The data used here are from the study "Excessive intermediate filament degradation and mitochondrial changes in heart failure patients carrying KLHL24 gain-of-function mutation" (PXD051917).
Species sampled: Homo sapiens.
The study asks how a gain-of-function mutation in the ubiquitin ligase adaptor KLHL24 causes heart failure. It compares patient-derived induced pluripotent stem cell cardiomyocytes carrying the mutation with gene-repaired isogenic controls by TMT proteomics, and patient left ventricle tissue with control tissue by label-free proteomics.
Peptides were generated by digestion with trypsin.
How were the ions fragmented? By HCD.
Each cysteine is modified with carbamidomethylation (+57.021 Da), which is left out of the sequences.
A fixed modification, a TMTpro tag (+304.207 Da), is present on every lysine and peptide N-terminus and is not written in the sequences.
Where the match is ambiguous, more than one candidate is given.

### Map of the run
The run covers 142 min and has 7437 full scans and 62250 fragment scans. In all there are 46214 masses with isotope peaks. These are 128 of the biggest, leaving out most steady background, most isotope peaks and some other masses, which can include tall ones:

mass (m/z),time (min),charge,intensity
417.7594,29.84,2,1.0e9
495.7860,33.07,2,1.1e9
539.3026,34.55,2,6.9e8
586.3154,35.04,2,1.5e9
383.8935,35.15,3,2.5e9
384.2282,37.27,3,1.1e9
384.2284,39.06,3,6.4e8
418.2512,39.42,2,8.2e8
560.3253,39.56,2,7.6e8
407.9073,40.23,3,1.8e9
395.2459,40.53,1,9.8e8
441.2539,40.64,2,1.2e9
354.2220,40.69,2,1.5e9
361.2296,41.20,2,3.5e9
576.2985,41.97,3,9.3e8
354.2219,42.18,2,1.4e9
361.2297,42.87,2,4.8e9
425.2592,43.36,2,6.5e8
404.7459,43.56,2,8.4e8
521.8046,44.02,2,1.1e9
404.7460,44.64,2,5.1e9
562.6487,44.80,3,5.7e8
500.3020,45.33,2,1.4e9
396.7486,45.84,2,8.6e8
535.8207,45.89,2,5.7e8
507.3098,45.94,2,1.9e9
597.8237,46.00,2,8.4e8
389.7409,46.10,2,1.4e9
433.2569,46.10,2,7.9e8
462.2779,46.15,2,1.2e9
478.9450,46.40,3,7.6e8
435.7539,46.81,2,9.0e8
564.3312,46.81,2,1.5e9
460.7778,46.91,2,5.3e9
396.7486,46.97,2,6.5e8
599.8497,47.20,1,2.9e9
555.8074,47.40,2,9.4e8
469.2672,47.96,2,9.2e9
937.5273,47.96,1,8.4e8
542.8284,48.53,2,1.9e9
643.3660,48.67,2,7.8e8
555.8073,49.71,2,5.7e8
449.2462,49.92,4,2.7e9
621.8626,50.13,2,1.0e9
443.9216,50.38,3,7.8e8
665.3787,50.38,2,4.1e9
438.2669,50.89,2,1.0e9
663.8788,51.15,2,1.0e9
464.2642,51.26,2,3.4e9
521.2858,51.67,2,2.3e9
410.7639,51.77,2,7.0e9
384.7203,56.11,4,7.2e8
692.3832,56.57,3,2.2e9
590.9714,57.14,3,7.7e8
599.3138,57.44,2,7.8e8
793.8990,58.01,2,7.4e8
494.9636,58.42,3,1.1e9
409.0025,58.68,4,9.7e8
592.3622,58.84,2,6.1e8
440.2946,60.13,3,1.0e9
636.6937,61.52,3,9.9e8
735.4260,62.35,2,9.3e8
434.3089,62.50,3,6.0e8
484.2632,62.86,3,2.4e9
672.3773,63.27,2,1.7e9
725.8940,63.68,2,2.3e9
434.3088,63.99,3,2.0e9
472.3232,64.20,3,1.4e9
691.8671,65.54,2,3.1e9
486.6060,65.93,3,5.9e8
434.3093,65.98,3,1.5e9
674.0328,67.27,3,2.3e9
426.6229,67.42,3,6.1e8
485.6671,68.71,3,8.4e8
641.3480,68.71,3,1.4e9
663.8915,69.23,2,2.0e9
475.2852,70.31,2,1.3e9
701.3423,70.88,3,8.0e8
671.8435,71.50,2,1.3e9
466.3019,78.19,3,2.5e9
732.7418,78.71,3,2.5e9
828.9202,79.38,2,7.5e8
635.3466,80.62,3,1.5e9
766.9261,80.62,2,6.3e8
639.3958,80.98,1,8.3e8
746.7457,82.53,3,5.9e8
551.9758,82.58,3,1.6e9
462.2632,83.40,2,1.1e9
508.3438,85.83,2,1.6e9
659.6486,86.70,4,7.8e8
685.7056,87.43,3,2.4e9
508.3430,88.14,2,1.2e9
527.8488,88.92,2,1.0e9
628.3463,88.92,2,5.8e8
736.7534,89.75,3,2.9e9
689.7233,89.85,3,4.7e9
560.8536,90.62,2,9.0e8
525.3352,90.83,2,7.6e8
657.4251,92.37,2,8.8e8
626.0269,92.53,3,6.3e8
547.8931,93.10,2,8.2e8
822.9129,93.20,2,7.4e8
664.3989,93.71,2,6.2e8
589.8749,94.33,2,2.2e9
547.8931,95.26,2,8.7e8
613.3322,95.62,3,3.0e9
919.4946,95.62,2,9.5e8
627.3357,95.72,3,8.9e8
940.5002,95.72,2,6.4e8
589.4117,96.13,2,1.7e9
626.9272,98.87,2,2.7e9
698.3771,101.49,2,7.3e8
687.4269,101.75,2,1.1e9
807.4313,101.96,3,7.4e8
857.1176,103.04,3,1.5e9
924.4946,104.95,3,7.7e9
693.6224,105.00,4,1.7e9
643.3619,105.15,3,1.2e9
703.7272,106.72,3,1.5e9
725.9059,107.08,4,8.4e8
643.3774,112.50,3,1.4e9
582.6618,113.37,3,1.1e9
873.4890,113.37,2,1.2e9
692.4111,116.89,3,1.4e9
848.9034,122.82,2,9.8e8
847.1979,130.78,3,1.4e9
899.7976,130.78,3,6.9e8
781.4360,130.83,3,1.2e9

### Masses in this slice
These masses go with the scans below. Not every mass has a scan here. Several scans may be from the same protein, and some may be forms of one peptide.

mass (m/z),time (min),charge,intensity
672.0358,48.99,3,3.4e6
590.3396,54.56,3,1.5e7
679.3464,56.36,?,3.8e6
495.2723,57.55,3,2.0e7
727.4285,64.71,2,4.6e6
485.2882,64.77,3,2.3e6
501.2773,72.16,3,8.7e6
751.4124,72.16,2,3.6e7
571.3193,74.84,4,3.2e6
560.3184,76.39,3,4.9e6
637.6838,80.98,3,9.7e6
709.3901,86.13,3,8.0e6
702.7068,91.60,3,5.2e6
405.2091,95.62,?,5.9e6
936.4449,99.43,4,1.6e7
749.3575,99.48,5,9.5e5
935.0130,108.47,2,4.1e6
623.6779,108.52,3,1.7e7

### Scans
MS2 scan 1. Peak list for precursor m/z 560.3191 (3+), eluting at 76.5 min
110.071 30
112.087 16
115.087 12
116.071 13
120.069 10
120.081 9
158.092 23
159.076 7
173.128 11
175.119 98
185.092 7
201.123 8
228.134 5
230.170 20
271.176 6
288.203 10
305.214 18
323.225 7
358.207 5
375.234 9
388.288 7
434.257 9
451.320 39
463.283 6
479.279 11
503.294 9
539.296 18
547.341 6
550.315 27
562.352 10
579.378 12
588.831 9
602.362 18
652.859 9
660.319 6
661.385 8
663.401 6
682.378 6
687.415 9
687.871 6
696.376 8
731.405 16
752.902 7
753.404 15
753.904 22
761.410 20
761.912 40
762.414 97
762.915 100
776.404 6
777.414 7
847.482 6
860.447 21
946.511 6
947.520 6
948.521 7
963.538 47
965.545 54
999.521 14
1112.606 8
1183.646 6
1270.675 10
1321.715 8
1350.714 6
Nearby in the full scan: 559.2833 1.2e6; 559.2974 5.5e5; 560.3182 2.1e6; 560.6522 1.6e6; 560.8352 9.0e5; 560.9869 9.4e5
Best hit: SSALREEVQSLR (confidence 0.99)
Source protein: Nuclear mitotic apparatus protein 1 (NUMA1, Q14980)
Ion assignments:
175.119,y1
288.203,y2
375.234,y3
503.294,y4
602.362,y5
731.405,y6
860.447,y7
479.279,b2
550.315,b3
663.401,b4
539.296,b7^2
588.831,b8^2
652.859,b9^2
696.376,b10^2
158.092,y1-NH3
271.176,y2-NH3
358.207,y3-NH3
999.521,y8-NH3
1112.606,y9-NH3
1183.646,y10-NH3
1270.675,y11-NH3
112.087,R-NH3 immonium
305.214,intact tag

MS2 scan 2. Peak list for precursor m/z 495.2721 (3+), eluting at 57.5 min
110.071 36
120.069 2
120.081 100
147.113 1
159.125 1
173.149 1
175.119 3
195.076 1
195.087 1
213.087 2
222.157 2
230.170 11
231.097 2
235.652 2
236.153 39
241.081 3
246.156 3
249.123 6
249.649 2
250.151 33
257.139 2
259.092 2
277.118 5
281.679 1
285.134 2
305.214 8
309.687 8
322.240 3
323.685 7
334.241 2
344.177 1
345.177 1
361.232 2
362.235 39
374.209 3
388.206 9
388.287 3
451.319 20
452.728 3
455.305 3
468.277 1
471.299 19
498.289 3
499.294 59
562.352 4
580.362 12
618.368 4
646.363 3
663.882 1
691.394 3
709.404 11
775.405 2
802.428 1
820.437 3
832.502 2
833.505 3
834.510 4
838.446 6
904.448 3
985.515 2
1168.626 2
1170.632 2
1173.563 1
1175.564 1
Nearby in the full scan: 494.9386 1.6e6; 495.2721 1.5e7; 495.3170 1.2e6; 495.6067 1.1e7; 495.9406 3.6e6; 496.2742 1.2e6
Best hit: GHFEEEK (confidence 0.99)
Source protein: Nuclear mitotic apparatus protein 1 (NUMA1, Q14980)
Ion assignments:
451.319,y1
580.362,y2
709.404,y3
838.446,y4
985.515,y5
362.235,b1
499.294,b2
250.151,b2^2
646.363,b3
323.685,b3^2
775.405,b4
388.206,b4^2
904.448,b5
452.728,b5^2
562.352,y2-H2O
281.679,y2-H2O^2
691.394,y3-H2O
820.437,y4-H2O
334.241,a1
471.299,a2
618.368,a3
231.097,internal-EE-CO
241.081,internal-EE-H2O
249.123,internal-FE-CO
257.139,internal-HF-CO
259.092,internal-EE
277.118,internal-FE
285.134,internal-HF
110.071,H immonium
120.081,F immonium
305.214,intact tag

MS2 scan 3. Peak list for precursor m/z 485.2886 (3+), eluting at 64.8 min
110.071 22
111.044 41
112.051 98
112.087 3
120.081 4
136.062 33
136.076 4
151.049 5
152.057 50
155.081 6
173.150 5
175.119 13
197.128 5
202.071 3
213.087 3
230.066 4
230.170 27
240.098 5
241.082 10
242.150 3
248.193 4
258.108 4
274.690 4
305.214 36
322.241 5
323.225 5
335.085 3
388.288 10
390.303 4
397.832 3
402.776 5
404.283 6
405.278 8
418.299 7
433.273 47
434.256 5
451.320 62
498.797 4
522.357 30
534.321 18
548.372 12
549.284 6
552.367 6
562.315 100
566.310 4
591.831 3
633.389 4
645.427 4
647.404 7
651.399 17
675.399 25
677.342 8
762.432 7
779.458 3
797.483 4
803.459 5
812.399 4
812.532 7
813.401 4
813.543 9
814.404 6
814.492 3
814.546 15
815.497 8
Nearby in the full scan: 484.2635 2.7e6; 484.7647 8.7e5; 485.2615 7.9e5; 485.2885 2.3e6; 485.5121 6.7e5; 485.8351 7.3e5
Best hit: QELQEAK (confidence 0.99)
Source protein: Nuclear mitotic apparatus protein 1 (NUMA1, Q14980)
Ion assignments:
451.320,y1
522.357,y2
651.399,y3
779.458,y4
433.273,b1
562.315,b2
675.399,b3
803.459,b4
633.389,y3-H2O
762.432,y4-NH3
405.278,a1
534.321,a2
647.404,a3
305.214,intact tag

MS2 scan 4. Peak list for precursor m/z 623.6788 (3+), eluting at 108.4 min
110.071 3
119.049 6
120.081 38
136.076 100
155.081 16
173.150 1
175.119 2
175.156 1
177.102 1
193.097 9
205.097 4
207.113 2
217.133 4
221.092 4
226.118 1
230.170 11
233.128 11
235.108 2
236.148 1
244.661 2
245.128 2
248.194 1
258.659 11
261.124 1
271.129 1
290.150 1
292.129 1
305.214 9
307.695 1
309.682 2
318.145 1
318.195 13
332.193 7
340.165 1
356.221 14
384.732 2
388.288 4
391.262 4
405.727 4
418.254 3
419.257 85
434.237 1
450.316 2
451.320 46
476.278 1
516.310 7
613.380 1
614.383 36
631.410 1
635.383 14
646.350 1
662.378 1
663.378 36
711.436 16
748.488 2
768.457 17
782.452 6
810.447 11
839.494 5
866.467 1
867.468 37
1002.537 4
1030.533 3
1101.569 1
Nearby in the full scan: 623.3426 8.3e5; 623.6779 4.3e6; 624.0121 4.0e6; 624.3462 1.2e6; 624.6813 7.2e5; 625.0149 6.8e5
Best hit: NPFFGYAGPYK (confidence 0.99)
Source protein: Long-chain fatty acid transport protein 6 (SLC27A6, Q9Y2P4)
Ion assignments:
451.320,y1
614.383,y2
307.695,y2^2
711.436,y3
356.221,y3^2
768.457,y4
384.732,y4^2
839.494,y5
419.257,b1
516.310,b2
663.378,b3
810.447,b4
867.468,b5
1030.533,b6
1101.569,b7
646.350,b3-NH3
391.262,a1
635.383,a3
782.452,a4
1002.537,a6
155.081,internal-GP
177.102,internal-FG-CO
193.097,internal-GY-CO
205.097,internal-FG
207.113,internal-YA-CO
217.133,internal-PF-CO
221.092,internal-GY
226.118,internal-AGP
233.128,internal-PY-CO
235.108,internal-YA
245.128,internal-PF
261.124,internal-PY
292.129,internal-GYA
318.145,internal-GPY
120.081,F immonium
136.076,Y immonium
305.214,intact tag

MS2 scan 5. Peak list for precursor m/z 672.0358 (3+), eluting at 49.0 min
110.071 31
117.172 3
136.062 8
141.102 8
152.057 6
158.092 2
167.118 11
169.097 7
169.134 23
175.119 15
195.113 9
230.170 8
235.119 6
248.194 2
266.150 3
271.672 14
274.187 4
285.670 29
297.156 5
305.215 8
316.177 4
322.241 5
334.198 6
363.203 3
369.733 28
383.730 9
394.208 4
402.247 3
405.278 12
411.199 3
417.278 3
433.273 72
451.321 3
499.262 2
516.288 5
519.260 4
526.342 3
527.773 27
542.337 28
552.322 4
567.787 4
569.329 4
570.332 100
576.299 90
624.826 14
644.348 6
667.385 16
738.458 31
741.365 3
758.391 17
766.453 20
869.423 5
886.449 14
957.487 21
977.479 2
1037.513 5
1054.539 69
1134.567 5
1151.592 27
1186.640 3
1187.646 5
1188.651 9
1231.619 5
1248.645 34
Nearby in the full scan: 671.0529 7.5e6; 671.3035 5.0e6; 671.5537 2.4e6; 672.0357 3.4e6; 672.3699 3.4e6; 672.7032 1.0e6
Best hit: QHPVPPPAQNQNQVR (confidence 0.99)
Source protein: Zyxin (ZYX, Q15942)
Ion assignments:
175.119,y1
274.187,y2
402.247,y3
516.288,y4
644.348,y5
758.391,y6
886.449,y7
957.487,y8
1054.539,y9
527.773,y9^2
1151.592,y10
576.299,y10^2
1248.645,y11
624.826,y11^2
433.273,b1
570.332,b2
285.670,b2^2
667.385,b3
334.198,b3^2
766.453,b4
383.730,b4^2
158.092,y1-NH3
499.262,y4-NH3
741.365,y6-NH3
869.423,y7-NH3
1037.513,y9-NH3
519.260,y9-NH3^2
1134.567,y10-NH3
567.787,y10-NH3^2
1231.619,y11-NH3
552.322,b2-H2O
405.278,a1
542.337,a2
738.458,a4
141.102,internal-PA-CO
167.118,internal-PP-CO
169.097,internal-PA
195.113,internal-PP
235.119,internal-HP
266.150,internal-PPA
297.156,internal-PAQ
363.203,internal-PPPA
394.208,internal-PPAQ
411.199,internal-PAQN
110.071,H immonium
305.215,intact tag

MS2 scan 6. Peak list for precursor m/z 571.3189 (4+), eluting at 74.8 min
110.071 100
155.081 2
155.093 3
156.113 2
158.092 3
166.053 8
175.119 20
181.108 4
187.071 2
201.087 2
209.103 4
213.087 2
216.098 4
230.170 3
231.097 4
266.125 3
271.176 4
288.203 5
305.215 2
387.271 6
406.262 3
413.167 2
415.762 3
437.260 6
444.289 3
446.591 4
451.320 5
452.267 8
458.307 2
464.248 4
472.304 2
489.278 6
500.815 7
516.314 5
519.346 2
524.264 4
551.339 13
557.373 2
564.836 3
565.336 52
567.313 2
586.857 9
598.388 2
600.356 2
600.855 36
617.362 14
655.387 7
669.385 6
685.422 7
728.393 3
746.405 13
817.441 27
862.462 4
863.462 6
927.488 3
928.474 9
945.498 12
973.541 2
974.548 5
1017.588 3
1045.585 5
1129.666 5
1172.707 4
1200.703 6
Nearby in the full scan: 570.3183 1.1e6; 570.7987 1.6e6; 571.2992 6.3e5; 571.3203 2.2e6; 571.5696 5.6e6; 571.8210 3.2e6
Best hit: RLQQLGEAHQAETEVLR (confidence 0.99)
Source protein: Nuclear mitotic apparatus protein 1 (NUMA1, Q14980)
Ion assignments:
175.119,y1
288.203,y2
387.271,y3
516.314,y4
617.362,y5
746.405,y6
817.441,y7
945.498,y8
415.762,b4^2
472.304,b5^2
500.815,b6^2
1129.666,b7
565.336,b7^2
1200.703,b8
600.855,b8^2
669.385,b9^2
446.591,b9^3
489.278,b10^3
158.092,y1-NH3
271.176,y2-NH3
728.393,y6-H2O
927.488,y8-H2O
928.474,y8-NH3
464.248,y8-H2O^2
557.373,b2-NH3
1172.707,a8
181.108,internal-AH-CO
187.071,internal-GE
201.087,internal-EA
209.103,internal-AH
213.087,internal-ET-H2O
231.097,internal-ET
266.125,internal-HQ
110.071,H immonium
305.215,intact tag

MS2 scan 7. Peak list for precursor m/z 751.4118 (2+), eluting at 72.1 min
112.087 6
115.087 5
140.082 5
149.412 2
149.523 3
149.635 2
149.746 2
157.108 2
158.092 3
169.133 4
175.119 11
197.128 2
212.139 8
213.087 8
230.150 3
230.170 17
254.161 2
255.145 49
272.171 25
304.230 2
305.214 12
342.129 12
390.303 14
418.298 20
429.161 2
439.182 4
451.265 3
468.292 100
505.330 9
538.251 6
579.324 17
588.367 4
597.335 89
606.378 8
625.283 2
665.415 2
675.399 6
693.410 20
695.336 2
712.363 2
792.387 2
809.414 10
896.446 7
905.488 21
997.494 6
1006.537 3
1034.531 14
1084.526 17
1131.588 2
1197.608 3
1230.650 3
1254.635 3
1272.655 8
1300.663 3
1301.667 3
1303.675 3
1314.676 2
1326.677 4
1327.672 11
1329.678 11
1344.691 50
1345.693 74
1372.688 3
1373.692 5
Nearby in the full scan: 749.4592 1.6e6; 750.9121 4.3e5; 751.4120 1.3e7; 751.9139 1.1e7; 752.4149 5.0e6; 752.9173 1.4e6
Best hit: LSTSPDEPVPR (confidence 0.99)
Source protein: Long-chain fatty acid transport protein 6 (SLC27A6, Q9Y2P4)
Ion assignments:
175.119,y1
272.171,y2
468.292,y4
597.335,y5
712.363,y6
809.414,y7
896.446,y8
997.494,y9
1084.526,y10
418.298,b1
505.330,b2
606.378,b3
693.410,b4
905.488,b6
1034.531,b7
1131.588,b8
1230.650,b9
157.108,y1-H2O
158.092,y1-NH3
254.161,y2-H2O
255.145,y2-NH3
451.265,y4-NH3
579.324,y5-H2O
695.336,y6-NH3
792.387,y7-NH3
588.367,b3-H2O
675.399,b4-H2O
390.303,a1
665.415,a4
1006.537,a7
169.133,internal-PV-CO
197.128,internal-PV
213.087,internal-PD
342.129,internal-PDE
429.161,internal-SPDE
439.182,internal-PDEP
538.251,internal-PDEPV
112.087,R-NH3 immonium
305.214,intact tag

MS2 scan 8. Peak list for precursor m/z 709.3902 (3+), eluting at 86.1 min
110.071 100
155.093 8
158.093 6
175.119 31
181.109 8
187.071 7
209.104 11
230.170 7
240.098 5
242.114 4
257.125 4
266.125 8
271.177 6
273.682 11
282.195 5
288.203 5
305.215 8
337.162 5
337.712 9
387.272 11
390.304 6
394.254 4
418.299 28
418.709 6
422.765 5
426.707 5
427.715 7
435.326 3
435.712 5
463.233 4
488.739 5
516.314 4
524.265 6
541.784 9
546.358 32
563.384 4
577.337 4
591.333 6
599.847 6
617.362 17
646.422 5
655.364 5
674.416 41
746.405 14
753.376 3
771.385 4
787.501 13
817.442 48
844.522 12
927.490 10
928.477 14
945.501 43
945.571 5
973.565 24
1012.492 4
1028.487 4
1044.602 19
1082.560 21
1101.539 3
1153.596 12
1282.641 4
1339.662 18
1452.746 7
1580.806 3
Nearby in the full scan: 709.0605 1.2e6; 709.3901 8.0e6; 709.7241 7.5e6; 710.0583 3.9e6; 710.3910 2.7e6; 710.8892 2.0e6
Compared with scan 6, the neutral mass is about 156.10 Da lighter. The peaks in common include scan 6's y1, y2, y3, y4, y5, y6, y7 and y8. Shifted by that mass, divided by the ion's charge: that scan's b7 to 973.565 (b6 here), b8 to 1044.602 (b7 here), b9^2 to 591.333 (b8^2 here).
Best hit: LQQLGEAHQAETEVLR (confidence 0.99)
Source protein: Nuclear mitotic apparatus protein 1 (NUMA1, Q14980)
Ion assignments:
175.119,y1
288.203,y2
387.272,y3
516.314,y4
617.362,y5
746.405,y6
817.442,y7
945.501,y8
1082.560,y9
541.784,y9^2
1153.596,y10
1282.641,y11
1339.662,y12
1452.746,y13
1580.806,y14
418.299,b1
546.358,b2
674.416,b3
787.501,b4
844.522,b5
973.565,b6
1044.602,b7
591.333,b8^2
655.364,b9^2
158.093,y1-NH3
271.177,y2-NH3
927.490,y8-H2O
928.477,y8-NH3
390.304,a1
646.422,a3
945.571,a6
181.109,internal-AH-CO
187.071,internal-GE
209.104,internal-AH
257.125,internal-QQ
266.125,internal-HQ
337.162,internal-AHQ
110.071,H immonium
305.215,intact tag

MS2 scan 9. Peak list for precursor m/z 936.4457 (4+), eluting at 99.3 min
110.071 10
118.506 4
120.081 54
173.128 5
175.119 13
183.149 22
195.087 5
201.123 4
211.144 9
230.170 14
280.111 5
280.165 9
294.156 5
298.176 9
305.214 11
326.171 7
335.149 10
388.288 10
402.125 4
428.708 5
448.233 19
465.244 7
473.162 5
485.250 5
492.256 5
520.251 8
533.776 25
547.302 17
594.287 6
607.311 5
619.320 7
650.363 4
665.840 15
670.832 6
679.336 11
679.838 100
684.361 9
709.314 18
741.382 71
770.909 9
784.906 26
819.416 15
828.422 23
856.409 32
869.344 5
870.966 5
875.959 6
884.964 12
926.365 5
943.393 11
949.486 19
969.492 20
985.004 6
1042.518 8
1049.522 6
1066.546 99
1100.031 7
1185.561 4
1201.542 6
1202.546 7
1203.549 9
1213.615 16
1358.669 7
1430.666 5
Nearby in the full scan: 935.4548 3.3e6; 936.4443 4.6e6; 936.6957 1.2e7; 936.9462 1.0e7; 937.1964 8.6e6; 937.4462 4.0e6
Best hit: CEDCGKPLSIEADDNGCFPLDGHVLCR (confidence 0.99)
Source protein: Zyxin (ZYX, Q15942)
Ion assignments:
175.119,y1
335.149,y2
448.233,y3
547.302,y4
684.361,y5
741.382,y6
856.409,y7
428.708,y7^2
969.492,y8
485.250,y8^2
1066.546,y9
533.776,y9^2
1213.615,y10
607.311,y10^2
1430.666,y12
465.244,b1
594.287,b2
709.314,b3
869.344,b4
926.365,b5
1358.669,b6
679.838,b6^2
784.906,b8^2
828.422,b9^2
884.964,b10^2
949.486,b11^2
985.004,b12^2
1042.518,b13^2
1100.031,b14^2
1185.561,b16^2
1049.522,y9-NH3
670.832,b6-H2O^2
819.416,b9-H2O^2
875.959,b10-H2O^2
173.128,internal-LS-CO
183.149,internal-PL-CO
195.087,internal-GH
201.123,internal-LS
211.144,internal-PL
280.165,internal-PLS-H2O
294.156,internal-GHV
298.176,internal-PLS
326.171,internal-PLD
402.125,internal-DDNG
520.251,internal-PLDGH
619.320,internal-PLDGHV
650.363,internal-CGK
110.071,H immonium
120.081,F immonium
305.214,intact tag

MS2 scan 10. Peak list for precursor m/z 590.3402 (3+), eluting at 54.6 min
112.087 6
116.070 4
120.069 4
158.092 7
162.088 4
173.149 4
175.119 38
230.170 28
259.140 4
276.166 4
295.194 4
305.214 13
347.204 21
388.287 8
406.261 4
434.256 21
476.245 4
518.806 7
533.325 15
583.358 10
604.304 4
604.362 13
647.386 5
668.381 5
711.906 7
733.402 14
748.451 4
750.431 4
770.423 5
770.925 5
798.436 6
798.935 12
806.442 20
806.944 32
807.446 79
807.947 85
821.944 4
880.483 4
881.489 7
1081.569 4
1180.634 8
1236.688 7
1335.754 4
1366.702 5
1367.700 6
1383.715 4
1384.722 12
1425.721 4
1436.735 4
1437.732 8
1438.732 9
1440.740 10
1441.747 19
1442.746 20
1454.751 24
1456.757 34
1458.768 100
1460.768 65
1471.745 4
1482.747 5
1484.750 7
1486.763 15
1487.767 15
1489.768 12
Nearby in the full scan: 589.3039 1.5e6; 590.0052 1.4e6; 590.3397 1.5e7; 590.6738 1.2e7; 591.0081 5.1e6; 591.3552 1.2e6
Best hit: EVAEKQEATR (confidence 0.99)
Source protein: Nuclear mitotic apparatus protein 1 (NUMA1, Q14980)
Ion assignments:
175.119,y1
276.166,y2
347.204,y3
476.245,y4
604.304,y5
518.806,y6^2
1236.688,y8
1335.754,y9
668.381,y9^2
434.256,b1
533.325,b2
604.362,b3
733.402,b4
583.358,b5^2
647.386,b6^2
711.906,b7^2
158.092,y1-NH3
259.140,y2-NH3
406.261,a1
112.087,R-NH3 immonium
305.214,intact tag

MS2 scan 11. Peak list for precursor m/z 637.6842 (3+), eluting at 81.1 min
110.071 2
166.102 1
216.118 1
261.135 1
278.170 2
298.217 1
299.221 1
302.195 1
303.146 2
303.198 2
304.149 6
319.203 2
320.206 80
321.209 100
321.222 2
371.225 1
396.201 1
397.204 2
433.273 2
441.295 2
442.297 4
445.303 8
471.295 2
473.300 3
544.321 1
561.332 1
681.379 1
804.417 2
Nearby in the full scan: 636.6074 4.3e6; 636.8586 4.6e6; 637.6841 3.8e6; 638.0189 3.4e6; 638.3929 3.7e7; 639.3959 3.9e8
Best hit: QQNELAELHANLAR (confidence 0.90)
Source protein: Nuclear mitotic apparatus protein 1 (NUMA1, Q14980)
Ion assignments:
544.321,y5
681.379,y6
433.273,b1
561.332,b2
804.417,b4
110.071,H immonium

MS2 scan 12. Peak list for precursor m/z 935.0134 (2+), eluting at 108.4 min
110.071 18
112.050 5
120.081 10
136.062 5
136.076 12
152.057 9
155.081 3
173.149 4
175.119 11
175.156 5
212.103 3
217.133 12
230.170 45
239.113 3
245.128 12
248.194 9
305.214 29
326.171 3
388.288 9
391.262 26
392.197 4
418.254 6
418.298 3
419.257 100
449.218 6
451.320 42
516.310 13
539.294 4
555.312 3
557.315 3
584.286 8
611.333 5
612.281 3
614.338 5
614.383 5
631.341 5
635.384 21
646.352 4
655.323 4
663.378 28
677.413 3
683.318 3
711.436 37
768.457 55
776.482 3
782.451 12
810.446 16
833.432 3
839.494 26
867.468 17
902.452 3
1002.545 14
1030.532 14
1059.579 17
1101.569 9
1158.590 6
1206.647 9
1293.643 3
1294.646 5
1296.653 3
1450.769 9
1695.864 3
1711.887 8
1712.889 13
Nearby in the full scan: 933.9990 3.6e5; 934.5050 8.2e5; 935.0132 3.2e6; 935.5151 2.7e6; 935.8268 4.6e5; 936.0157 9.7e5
The same neutral mass as scan 4, at another charge and at about the same time. The peaks in common include that scan's b5, b6, b7, y1, y2, y3, y4 and y5.
Best hit: NPFFGYAGPYK (confidence 0.99)
Source protein: Long-chain fatty acid transport protein 6 (SLC27A6, Q9Y2P4)
Ion assignments:
451.320,y1
614.383,y2
711.436,y3
768.457,y4
839.494,y5
1059.579,y7
1206.647,y8
1450.769,y10
419.257,b1
516.310,b2
663.378,b3
810.446,b4
867.468,b5
1030.532,b6
1101.569,b7
1158.590,b8
646.352,b3-NH3
391.262,a1
635.384,a3
782.451,a4
155.081,internal-GP
217.133,internal-PF-CO
245.128,internal-PF
392.197,internal-PFF
449.218,internal-PFFG
612.281,internal-PFFGY
683.318,internal-PFFGYA
120.081,F immonium
136.076,Y immonium
305.214,intact tag

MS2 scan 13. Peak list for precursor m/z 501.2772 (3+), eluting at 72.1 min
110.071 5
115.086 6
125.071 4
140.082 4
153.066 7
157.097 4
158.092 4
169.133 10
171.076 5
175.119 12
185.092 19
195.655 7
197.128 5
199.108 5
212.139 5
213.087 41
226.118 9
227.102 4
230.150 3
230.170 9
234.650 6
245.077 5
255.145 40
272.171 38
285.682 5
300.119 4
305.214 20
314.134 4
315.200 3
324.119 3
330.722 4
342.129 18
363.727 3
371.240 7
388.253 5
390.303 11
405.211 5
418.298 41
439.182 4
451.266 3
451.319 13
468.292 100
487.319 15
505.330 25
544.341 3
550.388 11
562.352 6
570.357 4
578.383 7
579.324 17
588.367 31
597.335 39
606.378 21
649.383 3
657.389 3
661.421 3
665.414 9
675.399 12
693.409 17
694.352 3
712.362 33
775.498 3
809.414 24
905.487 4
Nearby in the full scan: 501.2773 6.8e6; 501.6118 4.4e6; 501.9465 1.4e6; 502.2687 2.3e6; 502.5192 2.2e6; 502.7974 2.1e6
Same neutral mass as scan 7, at another charge and at about the same time. Recurring here: that scan's b4, b6, y1, y2, y4, y5, y6 and y7.
Best hit: LSTSPDEPVPR (confidence 0.99)
Source protein: Long-chain fatty acid transport protein 6 (SLC27A6, Q9Y2P4)
Ion assignments:
175.119,y1
272.171,y2
371.240,y3
468.292,y4
234.650,y4^2
597.335,y5
712.362,y6
809.414,y7
405.211,y7^2
418.298,b1
505.330,b2
606.378,b3
693.409,b4
905.487,b6
158.092,y1-NH3
255.145,y2-NH3
451.266,y4-NH3
579.324,y5-H2O
694.352,y6-H2O
487.319,b2-H2O
588.367,b3-H2O
675.399,b4-H2O
390.303,a1
578.383,a3
665.414,a4
157.097,internal-SP-CO
169.133,internal-PV-CO
185.092,internal-SP
197.128,internal-PV
199.108,internal-EP-CO
213.087,internal-PD
227.102,internal-EP
245.077,internal-DE
300.119,internal-SPD
324.119,internal-PDE-H2O
342.129,internal-PDE
439.182,internal-PDEP
305.214,intact tag

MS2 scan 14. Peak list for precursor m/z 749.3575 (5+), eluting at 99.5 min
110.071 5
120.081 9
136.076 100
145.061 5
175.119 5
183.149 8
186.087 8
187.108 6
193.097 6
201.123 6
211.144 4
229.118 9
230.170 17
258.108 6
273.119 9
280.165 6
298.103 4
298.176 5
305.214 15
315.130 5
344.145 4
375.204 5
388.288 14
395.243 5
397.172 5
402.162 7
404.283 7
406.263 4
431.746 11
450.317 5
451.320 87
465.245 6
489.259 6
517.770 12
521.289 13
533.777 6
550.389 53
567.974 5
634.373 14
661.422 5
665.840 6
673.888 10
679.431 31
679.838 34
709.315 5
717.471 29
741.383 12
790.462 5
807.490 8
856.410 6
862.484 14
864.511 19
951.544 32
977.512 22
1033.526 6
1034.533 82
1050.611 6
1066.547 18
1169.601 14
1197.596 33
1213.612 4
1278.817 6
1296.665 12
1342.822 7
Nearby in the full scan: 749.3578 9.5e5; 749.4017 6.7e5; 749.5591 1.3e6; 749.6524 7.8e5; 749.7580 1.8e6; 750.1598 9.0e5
Same neutral mass as scan 9, at another charge and at about the same time. Shared peaks include that scan's b3, b6^2, y1, y6, y7, y9, y9^2 and y10.
Best hit: CEDCGKPLSIEADDNGCFPLDGHVLCR (confidence 0.90)
Source protein: Zyxin (ZYX, Q15942)
Ion assignments:
175.119,y1
741.383,y6
856.410,y7
1066.547,y9
533.777,y9^2
1213.612,y10
465.245,b1
709.315,b3
679.838,b6^2
110.071,H immonium
120.081,F immonium
305.214,intact tag
Another precursor seems to contribute: TDLDLDGYVSGQEVK (3+, m/z 749.74): y1 451.320, b2 521.289, y2 550.389, b3 634.373, y3 679.431, y4 807.490, b5 862.484, y5 864.511, y6 951.544, b6 977.512, b7 1034.533, y7 1050.611, b8 1197.596, b9 1296.665

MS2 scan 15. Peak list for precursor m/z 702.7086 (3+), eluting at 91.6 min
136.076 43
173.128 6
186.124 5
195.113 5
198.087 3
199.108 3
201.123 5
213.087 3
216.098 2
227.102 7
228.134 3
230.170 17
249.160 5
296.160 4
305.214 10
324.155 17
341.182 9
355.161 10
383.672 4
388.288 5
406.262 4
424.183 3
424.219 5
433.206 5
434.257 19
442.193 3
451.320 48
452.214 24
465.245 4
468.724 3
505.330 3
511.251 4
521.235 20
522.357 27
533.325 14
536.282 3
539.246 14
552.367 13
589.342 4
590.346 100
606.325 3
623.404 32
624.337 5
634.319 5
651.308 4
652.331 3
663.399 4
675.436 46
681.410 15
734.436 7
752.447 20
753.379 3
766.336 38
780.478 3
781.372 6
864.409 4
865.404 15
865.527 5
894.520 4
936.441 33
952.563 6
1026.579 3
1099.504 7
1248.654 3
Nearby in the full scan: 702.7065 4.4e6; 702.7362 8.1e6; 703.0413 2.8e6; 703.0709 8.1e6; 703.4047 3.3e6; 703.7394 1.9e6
Best hit: CADDVAYINVETK (confidence 0.99)
Source protein: GSK3B-interacting protein (GSKIP, Q9P0R6)
Ion assignments:
451.320,y1
552.367,y2
681.410,y3
780.478,y4
894.520,y5
465.245,b1
536.282,b2
651.308,b3
766.336,b4
865.404,b5
936.441,b6
1099.504,b7
663.399,y3-H2O
136.076,Y immonium
305.214,intact tag

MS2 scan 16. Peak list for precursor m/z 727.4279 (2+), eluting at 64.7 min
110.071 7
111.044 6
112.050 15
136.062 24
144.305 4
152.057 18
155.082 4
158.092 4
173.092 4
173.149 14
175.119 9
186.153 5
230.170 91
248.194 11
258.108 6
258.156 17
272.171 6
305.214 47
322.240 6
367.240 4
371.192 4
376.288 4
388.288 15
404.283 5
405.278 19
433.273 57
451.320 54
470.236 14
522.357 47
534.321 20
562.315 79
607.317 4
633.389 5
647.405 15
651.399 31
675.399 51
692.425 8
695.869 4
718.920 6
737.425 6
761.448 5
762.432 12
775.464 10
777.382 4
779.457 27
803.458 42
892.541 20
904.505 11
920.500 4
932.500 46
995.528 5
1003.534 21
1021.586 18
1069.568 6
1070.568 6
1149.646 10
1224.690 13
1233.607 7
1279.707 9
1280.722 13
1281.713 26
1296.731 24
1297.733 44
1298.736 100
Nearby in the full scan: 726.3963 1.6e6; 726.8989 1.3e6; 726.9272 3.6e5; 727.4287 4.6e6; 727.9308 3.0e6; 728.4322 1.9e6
Same neutral mass as scan 3, at another charge and at about the same time. The peaks in common include that scan's b1, b2, b3, b4, y1, y2, y3 and y4.
Best hit: QELQEAK (confidence 0.99)
Source protein: Nuclear mitotic apparatus protein 1 (NUMA1, Q14980)
Ion assignments:
451.320,y1
522.357,y2
651.399,y3
779.457,y4
892.541,y5
1021.586,y6
433.273,b1
562.315,b2
675.399,b3
803.458,b4
932.500,b5
1003.534,b6
633.389,y3-H2O
761.448,y4-H2O
762.432,y4-NH3
405.278,a1
534.321,a2
647.405,a3
775.464,a4
904.505,a5
718.920,p-NH3^2
258.108,internal-QE
371.192,internal-ELQ
305.214,intact tag

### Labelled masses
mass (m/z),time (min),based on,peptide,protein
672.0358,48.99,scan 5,QHPVPPPAQNQNQVR,ZYX
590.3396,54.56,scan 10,EVAEKQEATR,NUMA1
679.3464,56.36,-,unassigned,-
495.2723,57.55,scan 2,GHFEEEK,NUMA1
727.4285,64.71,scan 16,QELQEAK,NUMA1
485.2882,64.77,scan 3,QELQEAK,NUMA1
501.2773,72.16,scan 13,LSTSPDEPVPR,SLC27A6
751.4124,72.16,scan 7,LSTSPDEPVPR,SLC27A6
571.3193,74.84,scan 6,RLQQLGEAHQAETEVLR,NUMA1
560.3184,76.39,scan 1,SSALREEVQSLR,NUMA1
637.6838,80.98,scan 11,QQNELAELHANLAR,NUMA1
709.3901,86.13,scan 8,LQQLGEAHQAETEVLR,NUMA1
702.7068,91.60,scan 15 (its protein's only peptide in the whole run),CADDVAYINVETK,GSKIP (rests on one peptide)
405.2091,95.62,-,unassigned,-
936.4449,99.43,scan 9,CEDCGKPLSIEADDNGCFPLDGHVLCR,ZYX
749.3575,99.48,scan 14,CEDCGKPLSIEADDNGCFPLDGHVLCR,ZYX
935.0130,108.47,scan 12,NPFFGYAGPYK,SLC27A6
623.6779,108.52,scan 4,NPFFGYAGPYK,SLC27A6

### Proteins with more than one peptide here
- Scans 1, 2, 3, 6, 8, 10, 11 and 16: 7 peptides of Nuclear mitotic apparatus protein 1 (NUMA1, Q14980). These scans cover residues 455-461, 569-578, 770-786, 847-853, 870-883 and 1287-1298 of its 2115 residues.
- Scans 4, 7, 12 and 13: 2 peptides of Long-chain fatty acid transport protein 6 (SLC27A6, Q9Y2P4). These scans cover residues 197-207 and 432-442 of its 619 residues.
- Scans 5, 9 and 14: 2 peptides of Zyxin (ZYX, Q15942). These scans cover residues 329-343 and 537-563 of its 572 residues.